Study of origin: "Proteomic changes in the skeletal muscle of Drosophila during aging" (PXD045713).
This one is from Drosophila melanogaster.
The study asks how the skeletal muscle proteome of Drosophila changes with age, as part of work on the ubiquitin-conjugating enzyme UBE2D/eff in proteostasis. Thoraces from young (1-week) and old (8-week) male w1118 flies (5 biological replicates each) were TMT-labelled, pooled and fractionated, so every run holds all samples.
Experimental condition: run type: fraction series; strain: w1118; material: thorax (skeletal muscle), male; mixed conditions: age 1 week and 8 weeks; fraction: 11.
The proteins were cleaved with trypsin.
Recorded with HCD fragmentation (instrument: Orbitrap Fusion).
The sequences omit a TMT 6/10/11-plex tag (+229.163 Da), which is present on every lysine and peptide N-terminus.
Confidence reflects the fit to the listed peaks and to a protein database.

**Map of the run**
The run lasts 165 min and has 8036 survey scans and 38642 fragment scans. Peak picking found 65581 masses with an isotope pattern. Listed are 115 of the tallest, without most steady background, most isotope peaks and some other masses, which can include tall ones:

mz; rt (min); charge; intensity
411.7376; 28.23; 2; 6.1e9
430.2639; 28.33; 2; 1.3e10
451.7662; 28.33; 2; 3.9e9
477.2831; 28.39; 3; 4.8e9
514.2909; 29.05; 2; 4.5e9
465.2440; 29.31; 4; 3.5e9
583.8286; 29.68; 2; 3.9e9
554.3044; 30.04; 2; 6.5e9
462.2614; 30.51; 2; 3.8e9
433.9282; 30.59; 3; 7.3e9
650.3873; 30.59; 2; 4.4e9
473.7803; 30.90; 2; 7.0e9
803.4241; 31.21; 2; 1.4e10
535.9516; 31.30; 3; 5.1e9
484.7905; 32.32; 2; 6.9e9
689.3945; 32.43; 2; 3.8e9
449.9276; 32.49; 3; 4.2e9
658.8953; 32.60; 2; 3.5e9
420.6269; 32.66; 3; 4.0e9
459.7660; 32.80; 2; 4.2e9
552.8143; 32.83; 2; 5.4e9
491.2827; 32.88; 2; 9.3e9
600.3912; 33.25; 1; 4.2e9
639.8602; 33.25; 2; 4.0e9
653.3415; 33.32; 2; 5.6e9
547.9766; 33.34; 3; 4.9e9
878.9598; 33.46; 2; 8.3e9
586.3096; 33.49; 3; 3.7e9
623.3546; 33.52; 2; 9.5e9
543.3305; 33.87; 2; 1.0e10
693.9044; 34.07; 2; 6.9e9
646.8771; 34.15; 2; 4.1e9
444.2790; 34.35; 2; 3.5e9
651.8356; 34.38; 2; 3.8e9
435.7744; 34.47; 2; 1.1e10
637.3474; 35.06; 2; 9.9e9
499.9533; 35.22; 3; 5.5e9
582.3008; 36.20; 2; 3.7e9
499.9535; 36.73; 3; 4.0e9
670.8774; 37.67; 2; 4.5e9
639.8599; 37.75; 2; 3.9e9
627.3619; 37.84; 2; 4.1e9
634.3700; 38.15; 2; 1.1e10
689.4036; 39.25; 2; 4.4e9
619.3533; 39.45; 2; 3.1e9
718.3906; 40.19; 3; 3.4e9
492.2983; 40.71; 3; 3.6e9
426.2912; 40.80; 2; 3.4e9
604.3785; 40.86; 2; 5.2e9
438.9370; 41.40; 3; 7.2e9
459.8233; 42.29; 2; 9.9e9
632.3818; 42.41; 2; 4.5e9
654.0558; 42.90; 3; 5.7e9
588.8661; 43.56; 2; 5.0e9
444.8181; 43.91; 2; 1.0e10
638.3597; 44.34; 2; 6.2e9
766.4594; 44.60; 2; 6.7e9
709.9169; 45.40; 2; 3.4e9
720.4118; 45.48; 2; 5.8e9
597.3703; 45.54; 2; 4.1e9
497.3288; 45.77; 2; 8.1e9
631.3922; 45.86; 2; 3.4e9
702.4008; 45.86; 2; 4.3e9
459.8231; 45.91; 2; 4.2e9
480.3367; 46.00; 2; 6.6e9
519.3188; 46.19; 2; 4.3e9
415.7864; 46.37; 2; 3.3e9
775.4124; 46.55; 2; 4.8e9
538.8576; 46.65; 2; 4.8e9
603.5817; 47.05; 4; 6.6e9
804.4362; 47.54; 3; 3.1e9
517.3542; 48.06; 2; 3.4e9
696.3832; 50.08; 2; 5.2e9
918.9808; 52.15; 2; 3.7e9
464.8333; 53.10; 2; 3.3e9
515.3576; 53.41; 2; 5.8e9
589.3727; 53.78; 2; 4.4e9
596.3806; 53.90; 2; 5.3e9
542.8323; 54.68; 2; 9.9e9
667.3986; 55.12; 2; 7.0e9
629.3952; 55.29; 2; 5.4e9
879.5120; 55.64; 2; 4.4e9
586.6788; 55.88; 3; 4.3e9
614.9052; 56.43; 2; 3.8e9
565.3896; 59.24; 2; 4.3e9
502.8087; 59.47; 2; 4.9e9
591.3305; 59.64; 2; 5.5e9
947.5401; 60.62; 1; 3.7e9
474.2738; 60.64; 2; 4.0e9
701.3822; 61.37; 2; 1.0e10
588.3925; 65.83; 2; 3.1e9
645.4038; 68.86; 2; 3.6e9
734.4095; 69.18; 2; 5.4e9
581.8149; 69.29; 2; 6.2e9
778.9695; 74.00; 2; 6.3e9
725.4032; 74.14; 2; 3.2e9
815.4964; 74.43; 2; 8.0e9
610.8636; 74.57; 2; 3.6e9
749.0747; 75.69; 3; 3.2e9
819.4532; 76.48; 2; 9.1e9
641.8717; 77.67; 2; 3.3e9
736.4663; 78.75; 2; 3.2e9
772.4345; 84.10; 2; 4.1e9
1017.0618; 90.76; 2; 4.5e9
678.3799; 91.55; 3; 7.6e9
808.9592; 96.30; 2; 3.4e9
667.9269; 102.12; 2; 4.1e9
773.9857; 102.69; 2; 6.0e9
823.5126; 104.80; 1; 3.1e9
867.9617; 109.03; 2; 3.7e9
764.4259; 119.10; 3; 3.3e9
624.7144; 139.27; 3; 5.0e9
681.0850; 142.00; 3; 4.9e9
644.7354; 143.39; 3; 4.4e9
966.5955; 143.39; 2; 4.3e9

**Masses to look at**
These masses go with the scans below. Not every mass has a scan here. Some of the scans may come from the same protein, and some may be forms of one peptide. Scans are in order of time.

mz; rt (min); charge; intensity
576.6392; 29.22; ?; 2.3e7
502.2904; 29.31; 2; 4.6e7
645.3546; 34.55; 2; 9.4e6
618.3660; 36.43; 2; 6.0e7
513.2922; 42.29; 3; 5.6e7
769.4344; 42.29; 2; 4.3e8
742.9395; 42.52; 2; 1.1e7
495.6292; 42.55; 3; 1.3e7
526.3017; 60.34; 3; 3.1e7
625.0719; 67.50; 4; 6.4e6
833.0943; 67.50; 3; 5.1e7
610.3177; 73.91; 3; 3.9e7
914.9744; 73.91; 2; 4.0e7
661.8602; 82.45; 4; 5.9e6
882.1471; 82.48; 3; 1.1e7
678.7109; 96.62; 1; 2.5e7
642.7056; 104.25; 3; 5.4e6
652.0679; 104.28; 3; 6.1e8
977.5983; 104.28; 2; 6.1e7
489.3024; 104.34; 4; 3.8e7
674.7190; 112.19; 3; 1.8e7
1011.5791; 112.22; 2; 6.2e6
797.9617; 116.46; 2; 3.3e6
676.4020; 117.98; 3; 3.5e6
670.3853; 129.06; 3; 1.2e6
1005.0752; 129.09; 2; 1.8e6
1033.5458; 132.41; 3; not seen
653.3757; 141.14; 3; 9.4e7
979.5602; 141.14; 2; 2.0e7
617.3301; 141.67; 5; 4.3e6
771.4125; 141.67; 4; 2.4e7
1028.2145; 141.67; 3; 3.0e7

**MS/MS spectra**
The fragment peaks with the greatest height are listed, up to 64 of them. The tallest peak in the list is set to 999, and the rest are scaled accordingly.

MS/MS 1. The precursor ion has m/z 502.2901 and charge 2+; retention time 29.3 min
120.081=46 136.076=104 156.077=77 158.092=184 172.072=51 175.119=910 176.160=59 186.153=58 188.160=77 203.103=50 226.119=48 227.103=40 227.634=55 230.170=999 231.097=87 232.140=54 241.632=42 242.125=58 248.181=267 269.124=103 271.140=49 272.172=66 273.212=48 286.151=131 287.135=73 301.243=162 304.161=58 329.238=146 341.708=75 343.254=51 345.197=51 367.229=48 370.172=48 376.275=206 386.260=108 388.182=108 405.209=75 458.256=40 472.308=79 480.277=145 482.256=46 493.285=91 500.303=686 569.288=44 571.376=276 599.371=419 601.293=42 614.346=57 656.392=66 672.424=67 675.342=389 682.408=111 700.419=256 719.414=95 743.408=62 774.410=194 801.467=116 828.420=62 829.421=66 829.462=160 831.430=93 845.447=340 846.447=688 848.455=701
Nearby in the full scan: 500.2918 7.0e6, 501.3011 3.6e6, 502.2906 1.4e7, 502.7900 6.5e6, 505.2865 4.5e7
What each peak is:
  230.170 cleaved tag
  175.119 y1+
  500.303 b3+
  599.371 b4+
  675.342 y6+
  571.376 a4+
  700.419 b5+
  158.092 y1-NH3+
  301.243 a1+
  829.462 b6+
  329.238 b1+
  286.151 y2-H2O+
  801.467 a6+
  682.408 b5-H2O+
  386.260 b2+
  388.182 y3-NH3+
  493.285 parent-H2O++
  231.097 int TE
  472.308 a3+
  405.209 y3+
  287.135 y2-NH3+
  672.424 a5+
  304.161 y2+
  172.072 int GN
  203.103 int TE-CO
  271.140 int GNV
  601.293 y5-NH3+
Peptide: VGNVTER, 99%

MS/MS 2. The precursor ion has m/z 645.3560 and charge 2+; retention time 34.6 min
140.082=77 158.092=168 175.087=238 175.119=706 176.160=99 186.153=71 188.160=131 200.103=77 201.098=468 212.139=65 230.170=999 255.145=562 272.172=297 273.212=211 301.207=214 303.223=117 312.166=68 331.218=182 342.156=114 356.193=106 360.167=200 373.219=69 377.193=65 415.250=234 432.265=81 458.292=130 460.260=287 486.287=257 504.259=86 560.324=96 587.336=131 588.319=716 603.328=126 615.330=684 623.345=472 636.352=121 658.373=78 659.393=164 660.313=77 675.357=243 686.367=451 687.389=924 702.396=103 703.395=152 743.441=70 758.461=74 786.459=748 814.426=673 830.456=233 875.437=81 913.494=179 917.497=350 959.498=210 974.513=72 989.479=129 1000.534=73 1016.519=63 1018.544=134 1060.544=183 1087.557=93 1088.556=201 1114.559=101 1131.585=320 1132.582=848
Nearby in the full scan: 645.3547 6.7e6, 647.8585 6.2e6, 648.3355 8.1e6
What each peak is:
  230.170 cleaved tag
  687.389 b4+
  786.459 b5+
  588.319 b3+
  175.119 y1+
  255.145 y2-NH3+
  917.497 b6+
  272.172 y2+
  460.260 b2+
  830.456 y7+
  959.498 y8+
  331.218 b1+
  158.092 y1-NH3+
  659.393 a4+
  1018.544 b7+
  603.328 y5+
  636.352 parent-H2O++
  303.223 a1+
  356.193 y3-NH3+
  702.396 y6+
  560.324 a3+
  504.259 y4+
  432.265 a2+
  758.461 a5+
  1000.534 b7-H2O+
  373.219 y3+
Peptide: TEQVVMTPR, 99%

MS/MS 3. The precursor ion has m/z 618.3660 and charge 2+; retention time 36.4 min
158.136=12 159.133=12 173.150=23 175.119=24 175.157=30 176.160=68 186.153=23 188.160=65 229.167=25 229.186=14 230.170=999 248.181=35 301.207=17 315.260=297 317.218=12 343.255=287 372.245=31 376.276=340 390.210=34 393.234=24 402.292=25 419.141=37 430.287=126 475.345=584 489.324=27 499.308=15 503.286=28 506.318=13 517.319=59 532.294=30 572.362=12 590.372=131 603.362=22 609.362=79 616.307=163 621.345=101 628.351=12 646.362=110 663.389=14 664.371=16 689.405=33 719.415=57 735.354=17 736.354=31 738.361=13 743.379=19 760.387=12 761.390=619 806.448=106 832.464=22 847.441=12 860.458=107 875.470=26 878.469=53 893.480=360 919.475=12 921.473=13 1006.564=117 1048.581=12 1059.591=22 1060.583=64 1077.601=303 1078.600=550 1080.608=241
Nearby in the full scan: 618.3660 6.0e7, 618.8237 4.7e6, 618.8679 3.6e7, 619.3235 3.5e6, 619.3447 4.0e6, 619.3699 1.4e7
What each peak is:
  230.170 cleaved tag
  761.390 b5+
  475.345 y2+
  893.480 y6+
  376.276 y1+
  315.260 a1+
  343.255 b1+
  590.372 y3+
  430.287 b2+
  646.362 b4+
  860.458 b6+
  806.448 y5+
  609.362 parent-H2O++
  517.319 b3+
  719.415 y4+
  419.141 int SSED
  489.324 a3+
  875.470 y6-H2O+
  402.292 a2+
  832.464 a6+
  743.379 b5-H2O+
  499.308 b3-H2O+
  572.362 y3-H2O+
  628.351 b4-H2O+
Peptide: ISSEDVK, 99%

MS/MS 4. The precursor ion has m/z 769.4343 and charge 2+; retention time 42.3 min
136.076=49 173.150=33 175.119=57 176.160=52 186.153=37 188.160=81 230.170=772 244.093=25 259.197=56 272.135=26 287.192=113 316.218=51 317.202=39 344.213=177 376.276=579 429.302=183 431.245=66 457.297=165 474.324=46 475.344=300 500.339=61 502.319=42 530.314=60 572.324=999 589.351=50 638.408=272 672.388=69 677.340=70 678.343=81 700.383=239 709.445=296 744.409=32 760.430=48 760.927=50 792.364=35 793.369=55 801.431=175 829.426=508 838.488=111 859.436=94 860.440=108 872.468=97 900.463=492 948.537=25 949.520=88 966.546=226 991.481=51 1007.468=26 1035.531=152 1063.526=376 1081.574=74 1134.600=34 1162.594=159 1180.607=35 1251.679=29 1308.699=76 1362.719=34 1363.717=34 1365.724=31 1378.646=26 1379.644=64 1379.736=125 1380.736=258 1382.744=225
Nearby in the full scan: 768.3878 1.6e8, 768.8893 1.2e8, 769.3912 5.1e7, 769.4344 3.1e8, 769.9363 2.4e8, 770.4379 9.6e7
What each peak is:
  572.324 b4+
  230.170 cleaved tag
  376.276 y1+
  829.426 b6+
  900.463 b7+
  1063.526 b8+
  475.344 y2+
  709.445 y4+
  638.408 y3+
  700.383 b5+
  966.546 y6+
  429.302 a3+
  344.213 b2+
  801.431 a6+
  457.297 b3+
  1162.594 b9+
  1035.531 a8+
  287.192 b1+
  838.488 y5+
  872.468 a7+
  949.520 y6-NH3+
  1081.574 y7+
  672.388 a5+
  259.197 a1+
  316.218 a2+
  760.927 parent-NH3++
  136.076 imm. Y
  760.430 parent-H2O++
  1134.600 a9+
  1251.679 y9+
  948.537 y6-H2O+
  244.093 int DQ
Peptide: GGLDQEAYVK, 99%
Probably mixed in: SNVVDDMVASNR/2 at m/z 768.39, with y1+ 175.119, b2+ 431.245, b3+ 530.314, y6+ 677.340, b5+ 744.409, y7+ 792.364, b6+ 859.436

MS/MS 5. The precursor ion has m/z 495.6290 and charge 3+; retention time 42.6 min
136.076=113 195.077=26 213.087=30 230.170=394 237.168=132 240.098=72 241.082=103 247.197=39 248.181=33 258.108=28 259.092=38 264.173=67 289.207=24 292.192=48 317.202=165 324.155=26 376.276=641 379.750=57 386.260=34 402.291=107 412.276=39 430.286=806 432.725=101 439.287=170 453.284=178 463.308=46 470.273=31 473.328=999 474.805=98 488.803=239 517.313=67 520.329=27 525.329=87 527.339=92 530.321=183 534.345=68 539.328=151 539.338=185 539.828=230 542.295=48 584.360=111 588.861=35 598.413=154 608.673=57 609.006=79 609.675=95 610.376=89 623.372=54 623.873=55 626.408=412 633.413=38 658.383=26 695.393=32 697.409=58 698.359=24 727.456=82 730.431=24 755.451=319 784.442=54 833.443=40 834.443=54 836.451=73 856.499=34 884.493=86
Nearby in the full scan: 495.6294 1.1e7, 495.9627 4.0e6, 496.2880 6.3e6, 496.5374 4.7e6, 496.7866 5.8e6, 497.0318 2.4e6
What each peak is:
  473.328 y2+
  430.286 b2+
  376.276 y1+
  626.408 b4+
  230.170 cleaved tag
  755.451 b5+
  317.202 b1+
  598.413 a4+
  237.168 y2++
  584.360 y3-NH3+
  402.291 a2+
  241.082 int EE-H2O
  527.339 b3+
  884.493 b6+
  727.456 a5+
  240.098 int EQ-H2O
  412.276 b2-H2O+
  259.092 int EE
  856.499 a6+
  258.108 int EQ
  730.431 y4+
  289.207 a1+
Peptide: SLPVEEQPK, 99%

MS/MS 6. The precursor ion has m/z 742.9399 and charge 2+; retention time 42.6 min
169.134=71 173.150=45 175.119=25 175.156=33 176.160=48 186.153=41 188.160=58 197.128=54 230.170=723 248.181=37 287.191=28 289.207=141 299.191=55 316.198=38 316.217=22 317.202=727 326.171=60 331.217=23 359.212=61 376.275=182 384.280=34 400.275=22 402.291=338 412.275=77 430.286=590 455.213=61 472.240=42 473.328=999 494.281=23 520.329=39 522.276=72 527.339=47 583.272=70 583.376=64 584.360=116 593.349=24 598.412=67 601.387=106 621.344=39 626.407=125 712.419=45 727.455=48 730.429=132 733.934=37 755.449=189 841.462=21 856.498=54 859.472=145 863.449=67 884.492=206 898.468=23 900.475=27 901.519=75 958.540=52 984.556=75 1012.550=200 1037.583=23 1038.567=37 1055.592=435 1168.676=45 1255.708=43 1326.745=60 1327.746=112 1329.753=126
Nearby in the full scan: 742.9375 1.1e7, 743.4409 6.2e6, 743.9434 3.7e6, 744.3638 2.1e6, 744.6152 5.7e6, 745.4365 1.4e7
Same neutral mass as scan 5, in a different charge state and at about the same time. Shared peaks include scan 5's b2+, b3+, b4+, b5+, b6+, y1+, y2+ and y4+.
What each peak is:
  473.328 y2+
  317.202 b1+
  230.170 cleaved tag
  430.286 b2+
  1055.592 y7+
  402.291 a2+
  884.492 b6+
  1012.550 b7+
  755.449 b5+
  376.275 y1+
  859.472 y5+
  289.207 a1+
  730.429 y4+
  626.407 b4+
  584.360 y3-NH3+
  601.387 y3+
  412.275 b2-H2O+
  984.556 a7+
  169.134 int PV-CO
  583.272 int PVEEQ
  598.412 a4+
  583.376 y3-H2O+
  455.213 int PVEE
  326.171 int PVE
  856.498 a6+
  197.128 int PV
  958.540 y6+
  727.455 a5+
  527.339 b3+
  1168.676 y8+
  712.419 y4-H2O+
  733.934 parent-H2O++
  1038.567 y7-NH3+
  1037.583 y7-H2O+
  841.462 y5-H2O+
Peptide: SLPVEEQPK, 99%

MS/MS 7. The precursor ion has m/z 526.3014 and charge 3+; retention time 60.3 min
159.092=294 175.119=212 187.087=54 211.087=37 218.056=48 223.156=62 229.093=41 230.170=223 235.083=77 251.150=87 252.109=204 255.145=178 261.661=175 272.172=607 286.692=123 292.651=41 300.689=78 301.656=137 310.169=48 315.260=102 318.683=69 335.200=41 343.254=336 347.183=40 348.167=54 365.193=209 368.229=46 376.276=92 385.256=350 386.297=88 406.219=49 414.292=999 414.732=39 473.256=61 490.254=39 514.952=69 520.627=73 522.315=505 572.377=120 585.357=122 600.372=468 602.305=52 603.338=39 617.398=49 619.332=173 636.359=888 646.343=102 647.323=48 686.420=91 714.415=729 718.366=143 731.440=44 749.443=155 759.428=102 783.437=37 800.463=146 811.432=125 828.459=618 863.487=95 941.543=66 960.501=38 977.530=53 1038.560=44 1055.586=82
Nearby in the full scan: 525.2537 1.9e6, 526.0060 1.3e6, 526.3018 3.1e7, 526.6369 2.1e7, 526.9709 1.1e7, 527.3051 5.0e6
What each peak is:
  414.292 b2+
  636.359 y5+
  714.415 b4+
  828.459 b5+
  272.172 y2+
  522.315 y4+
  600.372 b3+
  385.256 y3+
  343.254 b1+
  159.092 imm. W
  230.170 cleaved tag
  175.119 y1+
  365.193 int INH
  252.109 int NH
  255.145 y2-NH3+
  261.661 y4++
  619.332 y5-NH3+
  749.443 y6+
  800.463 a5+
  811.432 b5-NH3+
  572.377 a3+
  315.260 a1+
  863.487 y7+
  686.420 a4+
  386.297 a2+
  251.150 int HL
  1055.586 b7+
  520.627 parent-NH3+++
  318.683 y5++
  941.543 b6+
  223.156 int HL-CO
  977.530 y8+
  310.169 y5-NH3++
  368.229 y3-NH3+
  1038.560 b7-NH3+
  229.093 int NN
  960.501 y8-NH3+
Peptide: LAWNNINHLPR, 99%

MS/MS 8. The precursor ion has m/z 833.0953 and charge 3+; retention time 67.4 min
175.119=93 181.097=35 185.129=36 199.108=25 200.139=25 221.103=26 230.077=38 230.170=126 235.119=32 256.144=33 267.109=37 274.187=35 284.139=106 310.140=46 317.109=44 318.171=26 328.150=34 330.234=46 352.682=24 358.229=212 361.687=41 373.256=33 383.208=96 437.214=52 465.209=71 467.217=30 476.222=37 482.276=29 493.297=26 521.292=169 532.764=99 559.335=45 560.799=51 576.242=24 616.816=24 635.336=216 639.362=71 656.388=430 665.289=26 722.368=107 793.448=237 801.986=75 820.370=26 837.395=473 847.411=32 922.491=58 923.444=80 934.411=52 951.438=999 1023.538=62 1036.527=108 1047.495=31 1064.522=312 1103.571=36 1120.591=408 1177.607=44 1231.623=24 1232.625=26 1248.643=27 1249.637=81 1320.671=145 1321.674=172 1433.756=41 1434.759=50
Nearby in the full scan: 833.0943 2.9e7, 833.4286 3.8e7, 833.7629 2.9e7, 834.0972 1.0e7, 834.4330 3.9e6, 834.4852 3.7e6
What each peak is:
  951.438 b6+
  837.395 b5+
  656.388 y5+
  1120.591 y9+
  1064.522 b7+
  793.448 y6+
  635.336 b3+
  358.229 b1+
  1321.674 y11+ isotope
  521.292 b2+
  1320.671 y11+
  230.170 cleaved tag
  1036.527 a7+
  722.368 b4+
  284.139 int PW
  383.208 int PWV
  175.119 y1+
  1249.637 y10+
  923.444 a6+
  639.362 y5-NH3+
  465.209 int PTEH
  1023.538 y8+
  922.491 y7+
  934.411 b6-NH3+
  560.799 y9++
  1434.759 y12+ isotope
  310.140 int EPT-H2O
  330.234 a1+
  559.335 y4+
  317.109 int NSD
  1177.607 b8+
  1433.756 y12+
  230.077 int DN
  267.109 int EH
  185.129 int IA
  1103.571 y9-NH3+
  181.097 int PT-H2O
  274.187 y2+
  328.150 int EPT
  373.256 y3+
  256.144 int PW-CO
  235.119 int HP
  1047.495 b7-NH3+
  482.276 int PWVV
  1248.643 b9+
  493.297 a2+
  820.370 b5-NH3+
  1232.625 b9-NH3+ isotope
  199.108 int PT
  1231.623 b9-NH3+
Peptide: QYNSDNIIAEPTEHPWVVR, 99%

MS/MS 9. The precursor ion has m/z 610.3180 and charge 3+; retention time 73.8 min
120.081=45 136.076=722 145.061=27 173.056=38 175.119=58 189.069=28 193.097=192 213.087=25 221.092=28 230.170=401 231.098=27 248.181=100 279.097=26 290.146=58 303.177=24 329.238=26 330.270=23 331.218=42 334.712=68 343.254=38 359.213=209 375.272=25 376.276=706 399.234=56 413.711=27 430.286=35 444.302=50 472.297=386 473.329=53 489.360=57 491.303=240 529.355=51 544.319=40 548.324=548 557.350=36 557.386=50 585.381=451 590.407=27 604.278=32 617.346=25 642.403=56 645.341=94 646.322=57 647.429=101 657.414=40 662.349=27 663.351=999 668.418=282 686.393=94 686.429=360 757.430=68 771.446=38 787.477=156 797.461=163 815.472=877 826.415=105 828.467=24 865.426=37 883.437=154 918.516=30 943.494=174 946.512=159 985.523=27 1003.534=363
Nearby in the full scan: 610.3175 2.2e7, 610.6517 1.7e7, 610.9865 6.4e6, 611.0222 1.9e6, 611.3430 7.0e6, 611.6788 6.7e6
What each peak is:
  663.351 y4+
  815.472 b5+
  136.076 imm. Y
  376.276 y1+
  548.324 y3+
  585.381 b3+
  230.170 cleaved tag
  472.297 b2+
  1003.534 b7+
  686.429 b4+
  668.418 b4-H2O+
  491.303 y2+
  359.213 b1+
  193.097 int GY-CO
  797.461 b5-H2O+
  946.512 b6+
  787.477 a5+
  883.437 y6+
  826.415 y5+
  645.341 y4-H2O+
  646.322 y4-NH3+
  557.386 a3+
  444.302 a2+
  331.218 a1+
  173.056 int DG
  865.426 y6-H2O+
  918.516 a6+
  221.092 int GY
  189.069 int MG
  985.523 b7-H2O+
  145.061 int DG-CO
  413.711 y5++
  231.098 int TE
  279.097 int YD
  213.087 int TE-H2O
Peptide: ELLTEMGYDGDK, 99%

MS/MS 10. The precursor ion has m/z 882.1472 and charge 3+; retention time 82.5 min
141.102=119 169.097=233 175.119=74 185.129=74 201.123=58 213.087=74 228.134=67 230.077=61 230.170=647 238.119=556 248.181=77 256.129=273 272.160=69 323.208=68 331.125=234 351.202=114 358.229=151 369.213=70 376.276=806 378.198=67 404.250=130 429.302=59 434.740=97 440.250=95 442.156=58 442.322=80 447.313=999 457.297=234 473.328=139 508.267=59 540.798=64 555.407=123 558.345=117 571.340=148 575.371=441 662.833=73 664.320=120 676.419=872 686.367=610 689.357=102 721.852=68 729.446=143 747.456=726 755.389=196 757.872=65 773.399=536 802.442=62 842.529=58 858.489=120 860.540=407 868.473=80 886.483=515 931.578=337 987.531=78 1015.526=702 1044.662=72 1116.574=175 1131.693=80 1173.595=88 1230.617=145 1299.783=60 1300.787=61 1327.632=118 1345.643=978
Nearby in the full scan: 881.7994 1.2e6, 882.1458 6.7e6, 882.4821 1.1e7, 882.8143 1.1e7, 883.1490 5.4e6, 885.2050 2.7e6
What each peak is:
  447.313 y2+
  1345.643 b12+
  676.419 y4+
  376.276 y1+
  747.456 y5+
  1015.526 b8+
  230.170 cleaved tag
  686.367 b5+
  238.119 int PAS-H2O
  773.399 b6+
  886.483 b7+
  575.371 y3+
  860.540 y6+
  931.578 y7+
  256.129 int PAS
  331.125 int TGGD
  457.297 b3+
  169.097 int PA
  755.389 b6-H2O+
  1116.574 b9+
  358.229 b2+
  571.340 b4+
  1230.617 b11+
  729.446 y5-H2O+
  858.489 a7+
  141.102 int PA-CO
  1327.632 b12-H2O+
  558.345 y3-NH3+
  440.250 int PASLA
  1173.595 b10+
  868.473 b7-H2O+
  1131.693 y9+
  987.531 a8+
  185.129 int LA
  213.087 int DP
  1044.662 y8+
  369.213 int PASL
  272.160 int ASL
  230.077 int ND
  1300.787 y11+ isotope
  1299.783 y11+
  429.302 a3+
  201.123 int SL
  842.529 y6-H2O+
Peptide: GAVNDSLETGGDPASLALATQAK, 99%

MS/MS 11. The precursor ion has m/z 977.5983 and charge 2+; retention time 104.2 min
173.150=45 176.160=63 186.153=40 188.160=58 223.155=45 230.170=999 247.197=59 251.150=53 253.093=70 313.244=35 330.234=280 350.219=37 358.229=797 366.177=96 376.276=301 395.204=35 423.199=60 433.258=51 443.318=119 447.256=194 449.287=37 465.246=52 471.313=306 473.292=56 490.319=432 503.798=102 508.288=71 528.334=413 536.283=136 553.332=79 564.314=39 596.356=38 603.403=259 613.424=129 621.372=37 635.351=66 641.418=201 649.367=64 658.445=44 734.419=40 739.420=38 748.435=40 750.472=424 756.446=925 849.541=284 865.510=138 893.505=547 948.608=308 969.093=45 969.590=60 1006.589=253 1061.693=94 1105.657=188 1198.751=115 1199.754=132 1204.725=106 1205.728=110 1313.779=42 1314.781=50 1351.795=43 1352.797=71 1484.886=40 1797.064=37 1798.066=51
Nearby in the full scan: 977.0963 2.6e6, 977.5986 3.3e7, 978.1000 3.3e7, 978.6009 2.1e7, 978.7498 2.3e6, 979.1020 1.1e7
What each peak is:
  230.170 cleaved tag
  756.446 b5+
  358.229 b1+
  893.505 b6+
  490.319 y2+
  750.472 y4+
  528.334 b3+
  948.608 y6+
  471.313 b2+
  376.276 y1+
  849.541 y5+
  330.234 a1+
  603.403 y3+
  1006.589 b7+
  641.418 b4+
  447.256 b6++
  1105.657 b8+
  865.510 a6+
  1199.754 y8+ isotope
  613.424 a4+
  443.318 a2+
  1198.751 y8+
  1205.728 b9+ isotope
  1204.725 b9+
  503.798 b7++
  366.177 int IDH
  1061.693 y7+
  553.332 b8++
  1352.797 b10+ isotope
  253.093 int DH
  969.590 parent-NH3++ isotope
  423.199 int GIDH
  473.292 y2-NH3+
  251.150 int HI
  465.246 int DHIV
  1314.781 y9+ isotope
  223.155 int HI-CO
  969.093 parent-NH3++
  1351.795 b10+
  1313.779 y9+
  739.420 b5-NH3+
  449.287 int HIVV
  350.219 int HIV
Peptide: QIGIDHIVVFINK, 99%

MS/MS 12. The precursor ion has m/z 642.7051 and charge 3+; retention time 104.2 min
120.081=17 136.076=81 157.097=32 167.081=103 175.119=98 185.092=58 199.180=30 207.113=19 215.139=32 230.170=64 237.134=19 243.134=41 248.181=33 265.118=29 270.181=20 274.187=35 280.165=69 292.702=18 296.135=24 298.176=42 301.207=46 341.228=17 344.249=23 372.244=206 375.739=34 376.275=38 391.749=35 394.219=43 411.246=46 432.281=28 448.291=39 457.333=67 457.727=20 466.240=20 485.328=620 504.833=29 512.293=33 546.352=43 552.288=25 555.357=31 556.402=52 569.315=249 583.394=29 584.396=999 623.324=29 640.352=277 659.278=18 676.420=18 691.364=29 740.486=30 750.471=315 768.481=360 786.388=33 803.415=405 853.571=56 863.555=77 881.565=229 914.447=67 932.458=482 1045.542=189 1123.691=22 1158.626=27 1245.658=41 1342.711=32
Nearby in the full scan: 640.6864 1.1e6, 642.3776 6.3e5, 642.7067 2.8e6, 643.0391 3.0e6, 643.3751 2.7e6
What each peak is:
  584.396 b4+
  485.328 b3+
  932.458 y8+
  803.415 y7+
  768.481 b6+
  750.471 b6-H2O+
  640.352 y6+
  569.315 y5+
  881.565 b7+
  372.244 b2+
  1045.542 y9+
  167.081 int PS-H2O
  175.119 y1+
  136.076 imm. Y
  863.555 b7-H2O+
  280.165 int PSL-H2O
  457.333 a3+
  914.447 y8-H2O+
  230.170 cleaved tag
  185.092 int PS
  853.571 a7+
  556.402 a4+
  411.246 y3+
  301.207 b1+
  394.219 y3-NH3+
  298.176 int PSL
  243.134 int IE
  1245.658 y11+
  274.187 y2+
  786.388 y7-NH3+
  512.293 y4+
  157.097 int PS-CO
  1342.711 y12+
  215.139 int IE-CO
  740.486 a6+
  1158.626 y10+
  552.288 y5-NH3+
  296.135 int GTH
  344.249 a2+
  1123.691 b9+
  457.727 y8-H2O++
  237.134 int HV
Peptide: AAIVPSLIEYAGTHVR, 99%

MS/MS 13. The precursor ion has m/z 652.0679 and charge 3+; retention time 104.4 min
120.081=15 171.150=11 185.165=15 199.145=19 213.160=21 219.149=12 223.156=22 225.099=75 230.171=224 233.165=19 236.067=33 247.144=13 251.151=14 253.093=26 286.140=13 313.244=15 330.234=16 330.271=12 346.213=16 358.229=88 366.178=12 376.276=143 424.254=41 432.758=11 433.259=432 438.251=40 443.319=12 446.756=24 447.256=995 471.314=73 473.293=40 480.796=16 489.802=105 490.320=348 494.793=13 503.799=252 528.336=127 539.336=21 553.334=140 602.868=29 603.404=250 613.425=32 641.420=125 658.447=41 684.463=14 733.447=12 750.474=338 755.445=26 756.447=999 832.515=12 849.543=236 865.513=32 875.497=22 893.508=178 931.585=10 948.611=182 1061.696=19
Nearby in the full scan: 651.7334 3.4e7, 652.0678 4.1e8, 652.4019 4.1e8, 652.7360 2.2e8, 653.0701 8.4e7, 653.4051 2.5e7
Same neutral mass as scan 11, in a different charge state and at about the same time. Shared peaks include scan 11's b8++, y1+, y2+, y3+, y4+, y5+, y6+ and y7+.
What each peak is:
  756.447 b5+
  447.256 b6++
  490.320 y2+
  750.474 y4+
  503.799 b7++
  603.404 y3+
  849.543 y5+
  230.171 cleaved tag
  948.611 y6+
  893.508 b6+
  376.276 y1+
  553.334 b8++
  528.336 b3+
  641.420 b4+
  358.229 b1+
  225.099 int DH-CO
  471.314 b2+
  438.251 b6-H2O++
  473.293 y2-NH3+
  865.513 a6+
  613.425 a4+
  602.868 b9++
  253.093 int DH
  223.156 int HI-CO
  875.497 b6-H2O+
  213.160 int IV
  199.145 int VV
  1061.696 y7+
  330.234 a1+
  346.213 int VVF
  120.081 imm. F
  185.165 int IV-CO
  251.151 int HI
  247.144 int VF
  494.793 b7-H2O++
  286.140 int GID
  219.149 int VF-CO
  366.178 int IDH
  832.515 y5-NH3+
  733.447 y4-NH3+
  443.319 a2+
  171.150 int VV-CO
  931.585 y6-NH3+
Peptide: QIGIDHIVVFINK, 99%

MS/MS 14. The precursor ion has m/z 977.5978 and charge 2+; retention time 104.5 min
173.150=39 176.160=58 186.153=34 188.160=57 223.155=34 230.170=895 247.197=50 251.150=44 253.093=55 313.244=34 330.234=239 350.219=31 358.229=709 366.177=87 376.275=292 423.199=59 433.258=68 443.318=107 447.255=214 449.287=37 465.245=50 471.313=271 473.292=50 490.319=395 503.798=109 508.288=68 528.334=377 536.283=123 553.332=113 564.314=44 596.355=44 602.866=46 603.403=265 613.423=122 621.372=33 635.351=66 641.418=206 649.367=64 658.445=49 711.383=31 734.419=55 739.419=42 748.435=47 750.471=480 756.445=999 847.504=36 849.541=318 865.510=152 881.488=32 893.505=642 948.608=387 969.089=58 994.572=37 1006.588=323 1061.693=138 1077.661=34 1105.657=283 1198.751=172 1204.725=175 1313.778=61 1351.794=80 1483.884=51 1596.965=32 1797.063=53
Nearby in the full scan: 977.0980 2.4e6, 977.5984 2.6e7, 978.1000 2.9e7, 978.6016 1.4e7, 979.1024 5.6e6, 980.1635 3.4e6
The same neutral mass as scan 13, in a different charge state and at about the same time. The peaks in common include scan 13's b9++, y1+, y2+, y3+, y4+, y5+, y6+ and y7+.
What each peak is:
  756.445 b5+
  230.170 cleaved tag
  358.229 b1+
  893.505 b6+
  750.471 y4+
  490.319 y2+
  948.608 y6+
  528.334 b3+
  1006.588 b7+
  849.541 y5+
  376.275 y1+
  1105.657 b8+
  471.313 b2+
  603.403 y3+
  330.234 a1+
  447.255 b6++
  641.418 b4+
  1204.725 b9+
  1198.751 y8+
  865.510 a6+
  1061.693 y7+
  613.423 a4+
  553.332 b8++
  503.798 b7++
  443.318 a2+
  366.177 int IDH
  1351.794 b10+
  1313.778 y9+
  423.199 int GIDH
  969.089 parent-NH3++
  253.093 int DH
  1483.884 y11+
  465.245 int DHIV
  473.292 y2-NH3+
  602.866 b9++
  251.150 int HI
  739.419 b5-NH3+
  449.287 int HIVV
  223.155 int HI-CO
  1077.661 a8+
  1596.965 y12+
  350.219 int HIV
Peptide: QIGIDHIVVFINK, 99%

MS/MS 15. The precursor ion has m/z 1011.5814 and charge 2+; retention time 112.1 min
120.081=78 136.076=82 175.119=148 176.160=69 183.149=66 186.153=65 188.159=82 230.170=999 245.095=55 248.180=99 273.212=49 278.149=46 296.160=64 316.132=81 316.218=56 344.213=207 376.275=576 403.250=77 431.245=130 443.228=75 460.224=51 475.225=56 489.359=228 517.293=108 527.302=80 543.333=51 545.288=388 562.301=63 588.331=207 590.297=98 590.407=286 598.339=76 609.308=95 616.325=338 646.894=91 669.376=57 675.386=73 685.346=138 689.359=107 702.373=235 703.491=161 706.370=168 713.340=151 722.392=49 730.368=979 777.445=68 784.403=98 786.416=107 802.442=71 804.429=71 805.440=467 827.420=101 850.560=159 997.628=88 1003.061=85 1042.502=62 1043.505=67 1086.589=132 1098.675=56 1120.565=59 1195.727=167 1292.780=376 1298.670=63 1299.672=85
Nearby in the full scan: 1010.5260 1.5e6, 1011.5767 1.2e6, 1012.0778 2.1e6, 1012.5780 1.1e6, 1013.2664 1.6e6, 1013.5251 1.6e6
What each peak is:
  230.170 cleaved tag
  730.368 b5+
  376.275 y1+
  545.288 b3+
  1292.780 y9+
  616.325 b4+
  590.407 y3+
  702.373 a5+
  489.359 y2+
  344.213 b1+
  588.331 a4+
  1195.727 y8+
  703.491 y4+
  850.560 y5+
  713.340 b5-NH3+
  431.245 b2+
  517.293 a3+
  827.420 b6+
  590.297 int PPTFF
  646.894 y9++
  997.628 y6+
  1003.061 parent-NH3++
  120.081 imm. F
  403.250 a2+
  443.228 int PPTF
  296.160 int PPT
  1098.675 y7+
  316.218 a1+
  278.149 int PPT-H2O
Peptide: NSNANPPTFFLTLK, 90%

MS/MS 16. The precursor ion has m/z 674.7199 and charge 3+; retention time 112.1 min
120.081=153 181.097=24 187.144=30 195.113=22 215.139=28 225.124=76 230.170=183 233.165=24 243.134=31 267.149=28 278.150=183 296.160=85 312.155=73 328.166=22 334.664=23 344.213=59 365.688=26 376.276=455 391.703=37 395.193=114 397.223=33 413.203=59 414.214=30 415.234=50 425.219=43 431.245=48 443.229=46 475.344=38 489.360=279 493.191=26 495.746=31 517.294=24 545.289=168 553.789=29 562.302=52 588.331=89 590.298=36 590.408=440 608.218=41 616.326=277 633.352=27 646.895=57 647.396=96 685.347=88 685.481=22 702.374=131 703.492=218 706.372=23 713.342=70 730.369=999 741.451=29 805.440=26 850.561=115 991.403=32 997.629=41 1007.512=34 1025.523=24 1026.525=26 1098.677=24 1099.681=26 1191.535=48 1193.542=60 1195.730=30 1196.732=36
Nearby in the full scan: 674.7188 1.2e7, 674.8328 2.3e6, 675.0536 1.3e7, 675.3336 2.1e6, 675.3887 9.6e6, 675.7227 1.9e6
Same neutral mass as scan 15, at another charge and at about the same time. Recurring here: scan 15's y2+, y3+, y4+, y5+, y6+, y7+, y8+ and y9++.
What each peak is:
  730.369 b5+
  376.276 y1+
  590.408 y3+
  489.360 y2+
  616.326 b4+
  703.492 y4+
  230.170 cleaved tag
  278.150 int PPT-H2O
  545.289 b3+
  120.081 imm. F
  702.374 a5+
  850.561 y5+
  588.331 a4+
  296.160 int PPT
  713.342 b5-NH3+
  344.213 b1+
  646.895 y9++
  431.245 b2+
  443.229 int PPTF
  997.629 y6+
  1196.732 y8+ isotope
  590.298 int PPTFF
  1007.512 b8-H2O+
  187.144 int LT-CO
  1195.730 y8+
  414.214 b2-NH3+
  215.139 int LT
  1099.681 y7+ isotope
  1026.525 b8+ isotope
  1098.677 y7+
  1025.523 b8+
  517.294 a3+
  685.481 y4-H2O+
  195.113 int PP
Peptide: NSNANPPTFFLTLK, 99%

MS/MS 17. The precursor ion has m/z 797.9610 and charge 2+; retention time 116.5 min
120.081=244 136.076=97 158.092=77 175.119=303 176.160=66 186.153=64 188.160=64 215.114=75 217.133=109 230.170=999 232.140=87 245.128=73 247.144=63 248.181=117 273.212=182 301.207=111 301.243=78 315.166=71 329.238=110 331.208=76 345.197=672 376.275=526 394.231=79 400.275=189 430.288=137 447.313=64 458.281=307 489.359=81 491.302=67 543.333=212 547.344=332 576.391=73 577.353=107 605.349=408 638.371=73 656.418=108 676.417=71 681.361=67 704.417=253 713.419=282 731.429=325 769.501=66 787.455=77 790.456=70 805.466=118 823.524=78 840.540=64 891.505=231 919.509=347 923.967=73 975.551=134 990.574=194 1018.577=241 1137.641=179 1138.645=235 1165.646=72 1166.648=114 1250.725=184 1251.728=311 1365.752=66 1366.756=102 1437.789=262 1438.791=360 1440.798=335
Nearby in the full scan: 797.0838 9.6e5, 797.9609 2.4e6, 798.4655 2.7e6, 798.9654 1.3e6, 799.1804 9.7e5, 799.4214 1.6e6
What each peak is:
  230.170 cleaved tag
  345.197 b1+
  605.349 b3+
  919.509 b6+
  458.281 b2+
  175.119 y1+
  704.417 b4+
  120.081 imm. F
  1018.577 b7+
  1138.645 y10+ isotope
  891.505 y8+
  990.574 y9+
  1250.725 y11+
  1137.641 y10+
  430.288 a2+
  805.466 b5+
  232.140 y2+
  158.092 y1-NH3+
  787.455 b5-H2O+
  331.208 y3+
  215.114 y2-NH3+
  1165.646 b8+
  676.417 y6+
  315.166 int VTN
  790.456 y7+
Peptide: DLFVTNVFVVGR, 99%

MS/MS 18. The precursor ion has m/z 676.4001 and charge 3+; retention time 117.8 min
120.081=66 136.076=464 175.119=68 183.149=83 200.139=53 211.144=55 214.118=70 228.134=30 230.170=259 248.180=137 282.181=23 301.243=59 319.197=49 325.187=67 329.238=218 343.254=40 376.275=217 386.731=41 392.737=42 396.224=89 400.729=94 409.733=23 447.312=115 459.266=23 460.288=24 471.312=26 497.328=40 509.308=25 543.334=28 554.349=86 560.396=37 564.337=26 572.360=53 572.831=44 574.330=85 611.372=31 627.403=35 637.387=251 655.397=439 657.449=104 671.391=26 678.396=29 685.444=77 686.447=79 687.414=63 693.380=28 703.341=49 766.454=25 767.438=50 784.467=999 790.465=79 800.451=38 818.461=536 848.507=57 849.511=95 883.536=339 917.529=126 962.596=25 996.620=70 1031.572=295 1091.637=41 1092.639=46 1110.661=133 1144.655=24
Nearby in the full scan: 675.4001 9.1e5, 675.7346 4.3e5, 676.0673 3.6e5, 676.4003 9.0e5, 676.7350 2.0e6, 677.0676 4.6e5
What each peak is:
  784.467 y7+
  818.461 b6+
  136.076 imm. Y
  655.397 b5+
  883.536 y8+
  1031.572 b8+
  230.170 cleaved tag
  637.387 b5-H2O+
  329.238 b1+
  1110.661 y10+
  917.529 b7+
  396.224 int PLNA
  554.349 b4+
  574.330 y5+
  183.149 int PL-CO
  790.465 a6+
  996.620 y9+
  214.118 int VN
  175.119 y1+
  325.187 int PLN
  687.414 y6+
  301.243 a1+
  211.144 int PL
  200.139 int NI-CO
  767.438 y7-NH3+
  392.737 y7++
  497.328 b3+
  800.451 b6-H2O+
  627.403 a5+
  228.134 int NI
  509.308 int PLNAL
  766.454 y7-H2O+
  1144.655 b9+
  460.288 y4+
Peptide: VPAGTYVNIVPLNALTR, 99%

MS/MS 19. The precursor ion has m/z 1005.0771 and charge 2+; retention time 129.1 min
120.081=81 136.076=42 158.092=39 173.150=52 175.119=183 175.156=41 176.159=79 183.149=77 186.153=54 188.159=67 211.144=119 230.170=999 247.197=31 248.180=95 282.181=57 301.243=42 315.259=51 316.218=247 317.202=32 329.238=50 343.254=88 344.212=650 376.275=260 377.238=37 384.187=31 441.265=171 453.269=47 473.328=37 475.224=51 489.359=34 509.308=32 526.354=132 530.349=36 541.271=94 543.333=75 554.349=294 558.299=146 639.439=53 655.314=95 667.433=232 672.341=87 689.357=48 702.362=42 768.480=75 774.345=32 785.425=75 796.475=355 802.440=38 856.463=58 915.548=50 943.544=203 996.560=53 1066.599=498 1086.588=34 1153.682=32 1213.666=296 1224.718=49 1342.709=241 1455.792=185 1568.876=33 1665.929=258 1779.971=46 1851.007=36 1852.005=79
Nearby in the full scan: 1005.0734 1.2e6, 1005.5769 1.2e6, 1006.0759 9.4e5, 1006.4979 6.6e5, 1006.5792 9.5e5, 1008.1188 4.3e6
What each peak is:
  230.170 cleaved tag
  344.212 b1+
  1066.599 y11+
  796.475 b5+
  1213.666 y12+
  554.349 b3+
  1665.929 y16+
  316.218 a1+
  1342.709 y13+
  667.433 b4+
  943.544 b6+
  1455.792 y14+
  175.119 y1+
  441.265 b2+
  558.299 y6+
  526.354 a3+
  211.144 int PL
  655.314 y7-NH3+
  541.271 y6-NH3+
  672.341 y7+
  120.081 imm. F
  183.149 int PL-CO
  785.425 y8+
  768.480 a5+
  856.463 y9+
  282.181 int PLA
  639.439 a4+
  996.560 parent-NH3++
  915.548 a6+
  1224.718 b9+
  453.269 int PLLE
  158.092 y1-NH3+
  1568.876 y15+
  509.308 int PLAIN
  1153.682 b8+
  384.187 int PSGAA
Peptide: NPLLEFPLAINPSGAAR, 99%

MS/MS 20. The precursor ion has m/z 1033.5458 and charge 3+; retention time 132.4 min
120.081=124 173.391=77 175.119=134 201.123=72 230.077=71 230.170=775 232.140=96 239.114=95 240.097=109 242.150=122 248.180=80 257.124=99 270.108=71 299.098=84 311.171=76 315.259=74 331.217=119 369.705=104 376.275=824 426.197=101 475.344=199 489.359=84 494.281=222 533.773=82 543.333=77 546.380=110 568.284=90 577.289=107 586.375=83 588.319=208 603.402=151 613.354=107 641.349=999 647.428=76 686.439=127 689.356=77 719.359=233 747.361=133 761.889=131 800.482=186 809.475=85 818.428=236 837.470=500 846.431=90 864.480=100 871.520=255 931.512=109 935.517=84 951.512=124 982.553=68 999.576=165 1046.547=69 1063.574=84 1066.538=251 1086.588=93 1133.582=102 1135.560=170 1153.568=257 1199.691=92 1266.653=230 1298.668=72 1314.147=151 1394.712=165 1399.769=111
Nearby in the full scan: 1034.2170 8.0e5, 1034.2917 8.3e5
What each peak is:
  641.349 b3+
  376.275 y1+
  230.170 cleaved tag
  837.470 b5+
  1153.568 b8+
  871.520 y6-CH4SO+
  1066.538 b7+
  1266.653 b9+
  494.281 b2+
  475.344 y2+
  800.482 y5-CH4SO+
  1135.560 b8-H2O+
  999.576 y7-CH4SO+
  1394.712 b10+
  603.402 y3+
  686.439 y4-CH4SO+
  120.081 imm. F
  951.512 b6+
  242.150 int LQ
  331.217 b1+
  1399.769 y11-CH4SO+
  613.354 a3+
  426.197 int PVND
  864.480 y5+
  257.124 int QQ
  1199.691 y9-CH4SO+
  809.475 a5+
  935.517 y6+
  1063.574 y7+
  586.375 y3-NH3+
  311.171 int PVN
  201.123 int SL
  230.077 int ND
  1046.547 y7-NH3+
Peptide: TYFPVNDSLQQIAESLQANM[Oxidation]QVK, 99%

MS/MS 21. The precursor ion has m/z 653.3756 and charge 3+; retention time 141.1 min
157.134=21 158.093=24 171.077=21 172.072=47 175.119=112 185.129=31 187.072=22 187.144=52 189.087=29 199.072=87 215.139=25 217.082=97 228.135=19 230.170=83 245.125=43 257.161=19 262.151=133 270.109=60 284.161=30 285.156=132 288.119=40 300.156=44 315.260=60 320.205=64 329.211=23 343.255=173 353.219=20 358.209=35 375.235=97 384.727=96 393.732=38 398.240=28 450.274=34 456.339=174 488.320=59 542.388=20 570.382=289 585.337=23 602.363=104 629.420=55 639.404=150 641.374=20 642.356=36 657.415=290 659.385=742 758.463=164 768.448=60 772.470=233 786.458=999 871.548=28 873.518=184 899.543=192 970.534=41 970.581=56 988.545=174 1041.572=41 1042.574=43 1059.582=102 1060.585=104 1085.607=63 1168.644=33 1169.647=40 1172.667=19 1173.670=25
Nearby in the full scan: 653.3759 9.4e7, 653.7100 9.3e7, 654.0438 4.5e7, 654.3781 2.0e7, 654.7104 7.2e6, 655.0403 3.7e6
What each peak is:
  786.458 b5+
  659.385 y6+
  657.415 b4+
  570.382 b3+
  772.470 y7+
  899.543 b6+
  873.518 y8+
  456.339 b2+
  988.545 y9+
  343.255 b1+
  758.463 a5+
  639.404 b4-H2O+
  262.151 y2+
  285.156 int LGN
  175.119 y1+
  1060.585 y10+ isotope
  602.363 y5+
  1059.582 y10+
  375.235 y3+
  217.082 int SE
  199.072 int SE-H2O
  230.170 cleaved tag
  1085.607 b8+
  315.260 a1+
  768.448 b5-H2O+
  270.109 int ADT-H2O
  488.320 y4+
  970.581 b7+
  629.420 a4+
  187.144 int TL-CO
  172.072 int GN
  300.156 int LAD
  245.125 y2-NH3+
  1042.574 y10-H2O+ isotope
  1041.572 y10-H2O+
  970.534 y9-H2O+
  288.119 int ADT
  1169.647 b9-H2O+ isotope
  642.356 y6-NH3+
  358.209 y3-NH3+
  1168.644 b9-H2O+
  185.129 int LA
  189.087 int SE-CO
  871.548 a6+
  398.240 int LGNL
  1173.670 y11+ isotope
  215.139 int TL
  158.093 y1-NH3+
  585.337 y5-NH3+
  187.072 int AD
  157.134 int LA-CO
  641.374 y6-H2O+
  542.388 a3+
  228.135 int LN
  1172.667 y11+
Peptide: ILNSELADTLGNLLSR, 99%

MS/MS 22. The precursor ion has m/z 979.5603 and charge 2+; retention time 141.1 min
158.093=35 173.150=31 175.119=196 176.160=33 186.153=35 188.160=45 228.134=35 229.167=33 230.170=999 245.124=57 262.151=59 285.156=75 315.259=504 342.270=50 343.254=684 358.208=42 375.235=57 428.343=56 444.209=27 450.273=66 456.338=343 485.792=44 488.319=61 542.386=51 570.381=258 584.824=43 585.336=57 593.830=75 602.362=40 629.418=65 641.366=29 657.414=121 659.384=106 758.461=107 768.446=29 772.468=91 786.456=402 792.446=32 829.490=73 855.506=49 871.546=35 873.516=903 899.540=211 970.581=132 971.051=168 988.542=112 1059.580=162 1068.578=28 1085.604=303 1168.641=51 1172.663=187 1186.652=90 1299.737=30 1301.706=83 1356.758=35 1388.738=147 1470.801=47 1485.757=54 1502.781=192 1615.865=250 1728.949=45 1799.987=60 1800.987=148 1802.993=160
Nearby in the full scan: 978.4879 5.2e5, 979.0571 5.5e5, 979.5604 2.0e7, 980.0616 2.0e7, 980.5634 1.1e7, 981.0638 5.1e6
Same neutral mass as scan 21, in a different charge state and at about the same time. The peaks in common include scan 21's y4+, y5+, y6+, y7+, y8+, y9+, y10+ and y11+.
What each peak is:
  230.170 cleaved tag
  873.516 y8+
  343.254 b1+
  315.259 a1+
  786.456 b5+
  456.338 b2+
  1085.604 b8+
  570.381 b3+
  1615.865 y15+
  899.540 b6+
  175.119 y1+
  1502.781 y14+
  1172.663 y11+
  971.051 parent-NH3++
  1059.580 y10+
  1388.738 y13+
  970.581 b7+
  657.414 b4+
  988.542 y9+
  758.461 a5+
  659.384 y6+
  772.468 y7+
  1186.652 b9+
  1301.706 y12+
  285.156 int LGN
  629.418 a4+
  488.319 y4+
  262.151 y2+
  245.124 y2-NH3+
  585.336 y5-NH3+
  375.235 y3+
  428.343 a2+
  1485.757 y14-NH3+
  1168.641 b9-H2O+
  542.386 a3+
  855.506 y8-H2O+
  1470.801 b12+
  358.208 y3-NH3+
  602.362 y5+
  228.134 int LN
  871.546 a6+
  1356.758 b11+
  158.093 y1-NH3+
  1299.737 b10+
  768.446 b5-H2O+
  1068.578 b8-NH3+
  444.209 int LNSE
Peptide: ILNSELADTLGNLLSR, 99%

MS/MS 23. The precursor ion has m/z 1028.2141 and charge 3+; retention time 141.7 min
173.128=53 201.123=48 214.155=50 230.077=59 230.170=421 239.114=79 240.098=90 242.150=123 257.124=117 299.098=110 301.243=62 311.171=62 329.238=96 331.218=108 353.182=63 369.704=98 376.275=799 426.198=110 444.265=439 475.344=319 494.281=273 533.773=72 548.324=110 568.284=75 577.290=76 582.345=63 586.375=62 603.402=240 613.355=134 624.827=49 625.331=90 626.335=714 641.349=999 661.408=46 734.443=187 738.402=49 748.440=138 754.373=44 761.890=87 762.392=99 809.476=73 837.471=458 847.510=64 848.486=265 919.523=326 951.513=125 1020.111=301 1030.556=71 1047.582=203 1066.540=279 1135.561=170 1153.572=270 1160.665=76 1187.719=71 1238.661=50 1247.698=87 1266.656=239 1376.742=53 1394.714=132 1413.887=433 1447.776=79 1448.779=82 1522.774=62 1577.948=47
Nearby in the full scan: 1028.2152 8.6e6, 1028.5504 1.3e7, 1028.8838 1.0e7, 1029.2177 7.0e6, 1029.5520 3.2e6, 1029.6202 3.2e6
Compared with scan 20, the neutral mass is about 16.00 Da lighter. The peaks in common include scan 20's b6+, b7+, b8+, b9+, b10+, y1+, y2+ and y3+. Moved by the same mass: scan 20's y5+ to 848.486, y6+ to 919.523, y7+ to 1047.582.
What each peak is:
  641.349 b3+
  376.275 y1+
  837.471 b5+
  230.170 cleaved tag
  919.523 y6+
  475.344 y2+
  1066.540 b7+
  494.281 b2+
  1153.572 b8+
  848.486 y5+
  603.402 y3+
  1266.656 b9+
  1047.582 y7+
  734.443 y4+
  1135.561 b8-H2O+
  613.355 a3+
  1394.714 b10+
  951.513 b6+
  242.150 int LQ
  257.124 int QQ
  426.198 int PVND
  331.218 b1+
  1247.698 y9+
  1448.779 y11+ isotope
  1447.776 y11+
  1160.665 y8+
  809.476 a5+
  1030.556 y7-NH3+
  586.375 y3-NH3+
  311.171 int PVN
  1522.774 b11+
  230.077 int ND
  1376.742 y10+
  173.128 int SL-CO
  1238.661 a9+
  214.155 int LQ-CO
  738.402 b4+
  201.123 int SL
Peptide: TYFPVNDSLQQIAESLQANMQVK, 99%

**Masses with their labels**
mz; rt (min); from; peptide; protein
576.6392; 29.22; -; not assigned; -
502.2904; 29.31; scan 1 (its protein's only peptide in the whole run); VGNVTER; Caper (rests on one peptide)
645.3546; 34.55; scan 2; TEQVVMTPR; Uncharacterized protein, isoform G (A0A6H2EDG9)
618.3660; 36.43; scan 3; ISSEDVK; Gp150
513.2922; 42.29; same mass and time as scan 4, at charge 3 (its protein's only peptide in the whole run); GGLDQEAYVK; RE01652p (Q9VNF3) (rests on one peptide)
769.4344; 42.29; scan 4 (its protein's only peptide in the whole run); GGLDQEAYVK; RE01652p (Q9VNF3) (rests on one peptide)
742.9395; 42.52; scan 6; SLPVEEQPK; Prp8
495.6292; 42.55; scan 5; SLPVEEQPK; Prp8
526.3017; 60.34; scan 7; LAWNNINHLPR; Gp150
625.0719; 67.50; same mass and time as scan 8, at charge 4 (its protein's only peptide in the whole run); QYNSDNIIAEPTEHPWVVR; TA01584p (A9UNE3) (rests on one peptide)
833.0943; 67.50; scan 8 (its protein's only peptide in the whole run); QYNSDNIIAEPTEHPWVVR; TA01584p (A9UNE3) (rests on one peptide)
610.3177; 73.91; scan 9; ELLTEMGYDGDK; EfTuM
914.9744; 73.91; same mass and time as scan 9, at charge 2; ELLTEMGYDGDK; EfTuM
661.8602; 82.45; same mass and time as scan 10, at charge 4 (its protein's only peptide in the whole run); GAVNDSLETGGDPASLALATQAK; Dph2 (rests on one peptide)
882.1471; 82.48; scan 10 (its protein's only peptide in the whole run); GAVNDSLETGGDPASLALATQAK; Dph2 (rests on one peptide)
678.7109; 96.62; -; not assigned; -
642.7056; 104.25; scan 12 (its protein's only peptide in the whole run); AAIVPSLIEYAGTHVR; Vps45 (rests on one peptide)
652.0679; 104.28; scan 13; QIGIDHIVVFINK; EfTuM
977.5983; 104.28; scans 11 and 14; QIGIDHIVVFINK; EfTuM
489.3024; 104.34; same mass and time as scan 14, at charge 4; QIGIDHIVVFINK; EfTuM
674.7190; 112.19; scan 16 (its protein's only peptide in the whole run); NSNANPPTFFLTLK; Mannosyl-oligosaccharide glucosidase (A9UNC0) (rests on one peptide)
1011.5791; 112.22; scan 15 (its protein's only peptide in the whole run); NSNANPPTFFLTLK; Mannosyl-oligosaccharide glucosidase (A9UNC0) (rests on one peptide)
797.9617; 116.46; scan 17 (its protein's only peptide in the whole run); DLFVTNVFVVGR; RH23644p (Q9VD40) (rests on one peptide)
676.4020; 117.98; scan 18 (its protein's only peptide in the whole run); VPAGTYVNIVPLNALTR; Cyp12a4 (rests on one peptide)
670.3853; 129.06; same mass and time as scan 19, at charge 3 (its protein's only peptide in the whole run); NPLLEFPLAINPSGAAR; trr (rests on one peptide)
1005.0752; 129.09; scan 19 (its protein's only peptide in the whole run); NPLLEFPLAINPSGAAR; trr (rests on one peptide)
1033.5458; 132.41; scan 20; TYFPVNDSLQQIAESLQANM[Oxidation]QVK; Uncharacterized protein, isoform G (A0A6H2EDG9)
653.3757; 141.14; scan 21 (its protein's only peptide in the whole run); ILNSELADTLGNLLSR; MetRS-m (rests on one peptide)
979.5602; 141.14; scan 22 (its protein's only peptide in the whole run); ILNSELADTLGNLLSR; MetRS-m (rests on one peptide)
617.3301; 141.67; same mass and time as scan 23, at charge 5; TYFPVNDSLQQIAESLQANMQVK; Uncharacterized protein, isoform G (A0A6H2EDG9)
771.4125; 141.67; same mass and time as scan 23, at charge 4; TYFPVNDSLQQIAESLQANMQVK; Uncharacterized protein, isoform G (A0A6H2EDG9)
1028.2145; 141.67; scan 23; TYFPVNDSLQQIAESLQANMQVK; Uncharacterized protein, isoform G (A0A6H2EDG9)

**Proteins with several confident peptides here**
- Scans 2, 20 and 23: 2 peptides of Uncharacterized protein, isoform G (Dmel\CG12065, A0A6H2EDG9). These scans cover residues 80-88 and 531-553 of its 706 residues.
- Scans 3 and 7: 2 peptides of Gp150, isoform D (Gp150, Q8MLT4). These scans cover residues 613-623 and 722-728 of its 1076 residues.
- Scans 9, 11, 13 and 14: 2 peptides of Elongation factor Tu (EfTuM, Q86NS6). These scans cover residues 195-207 and 225-236 of its 489 residues.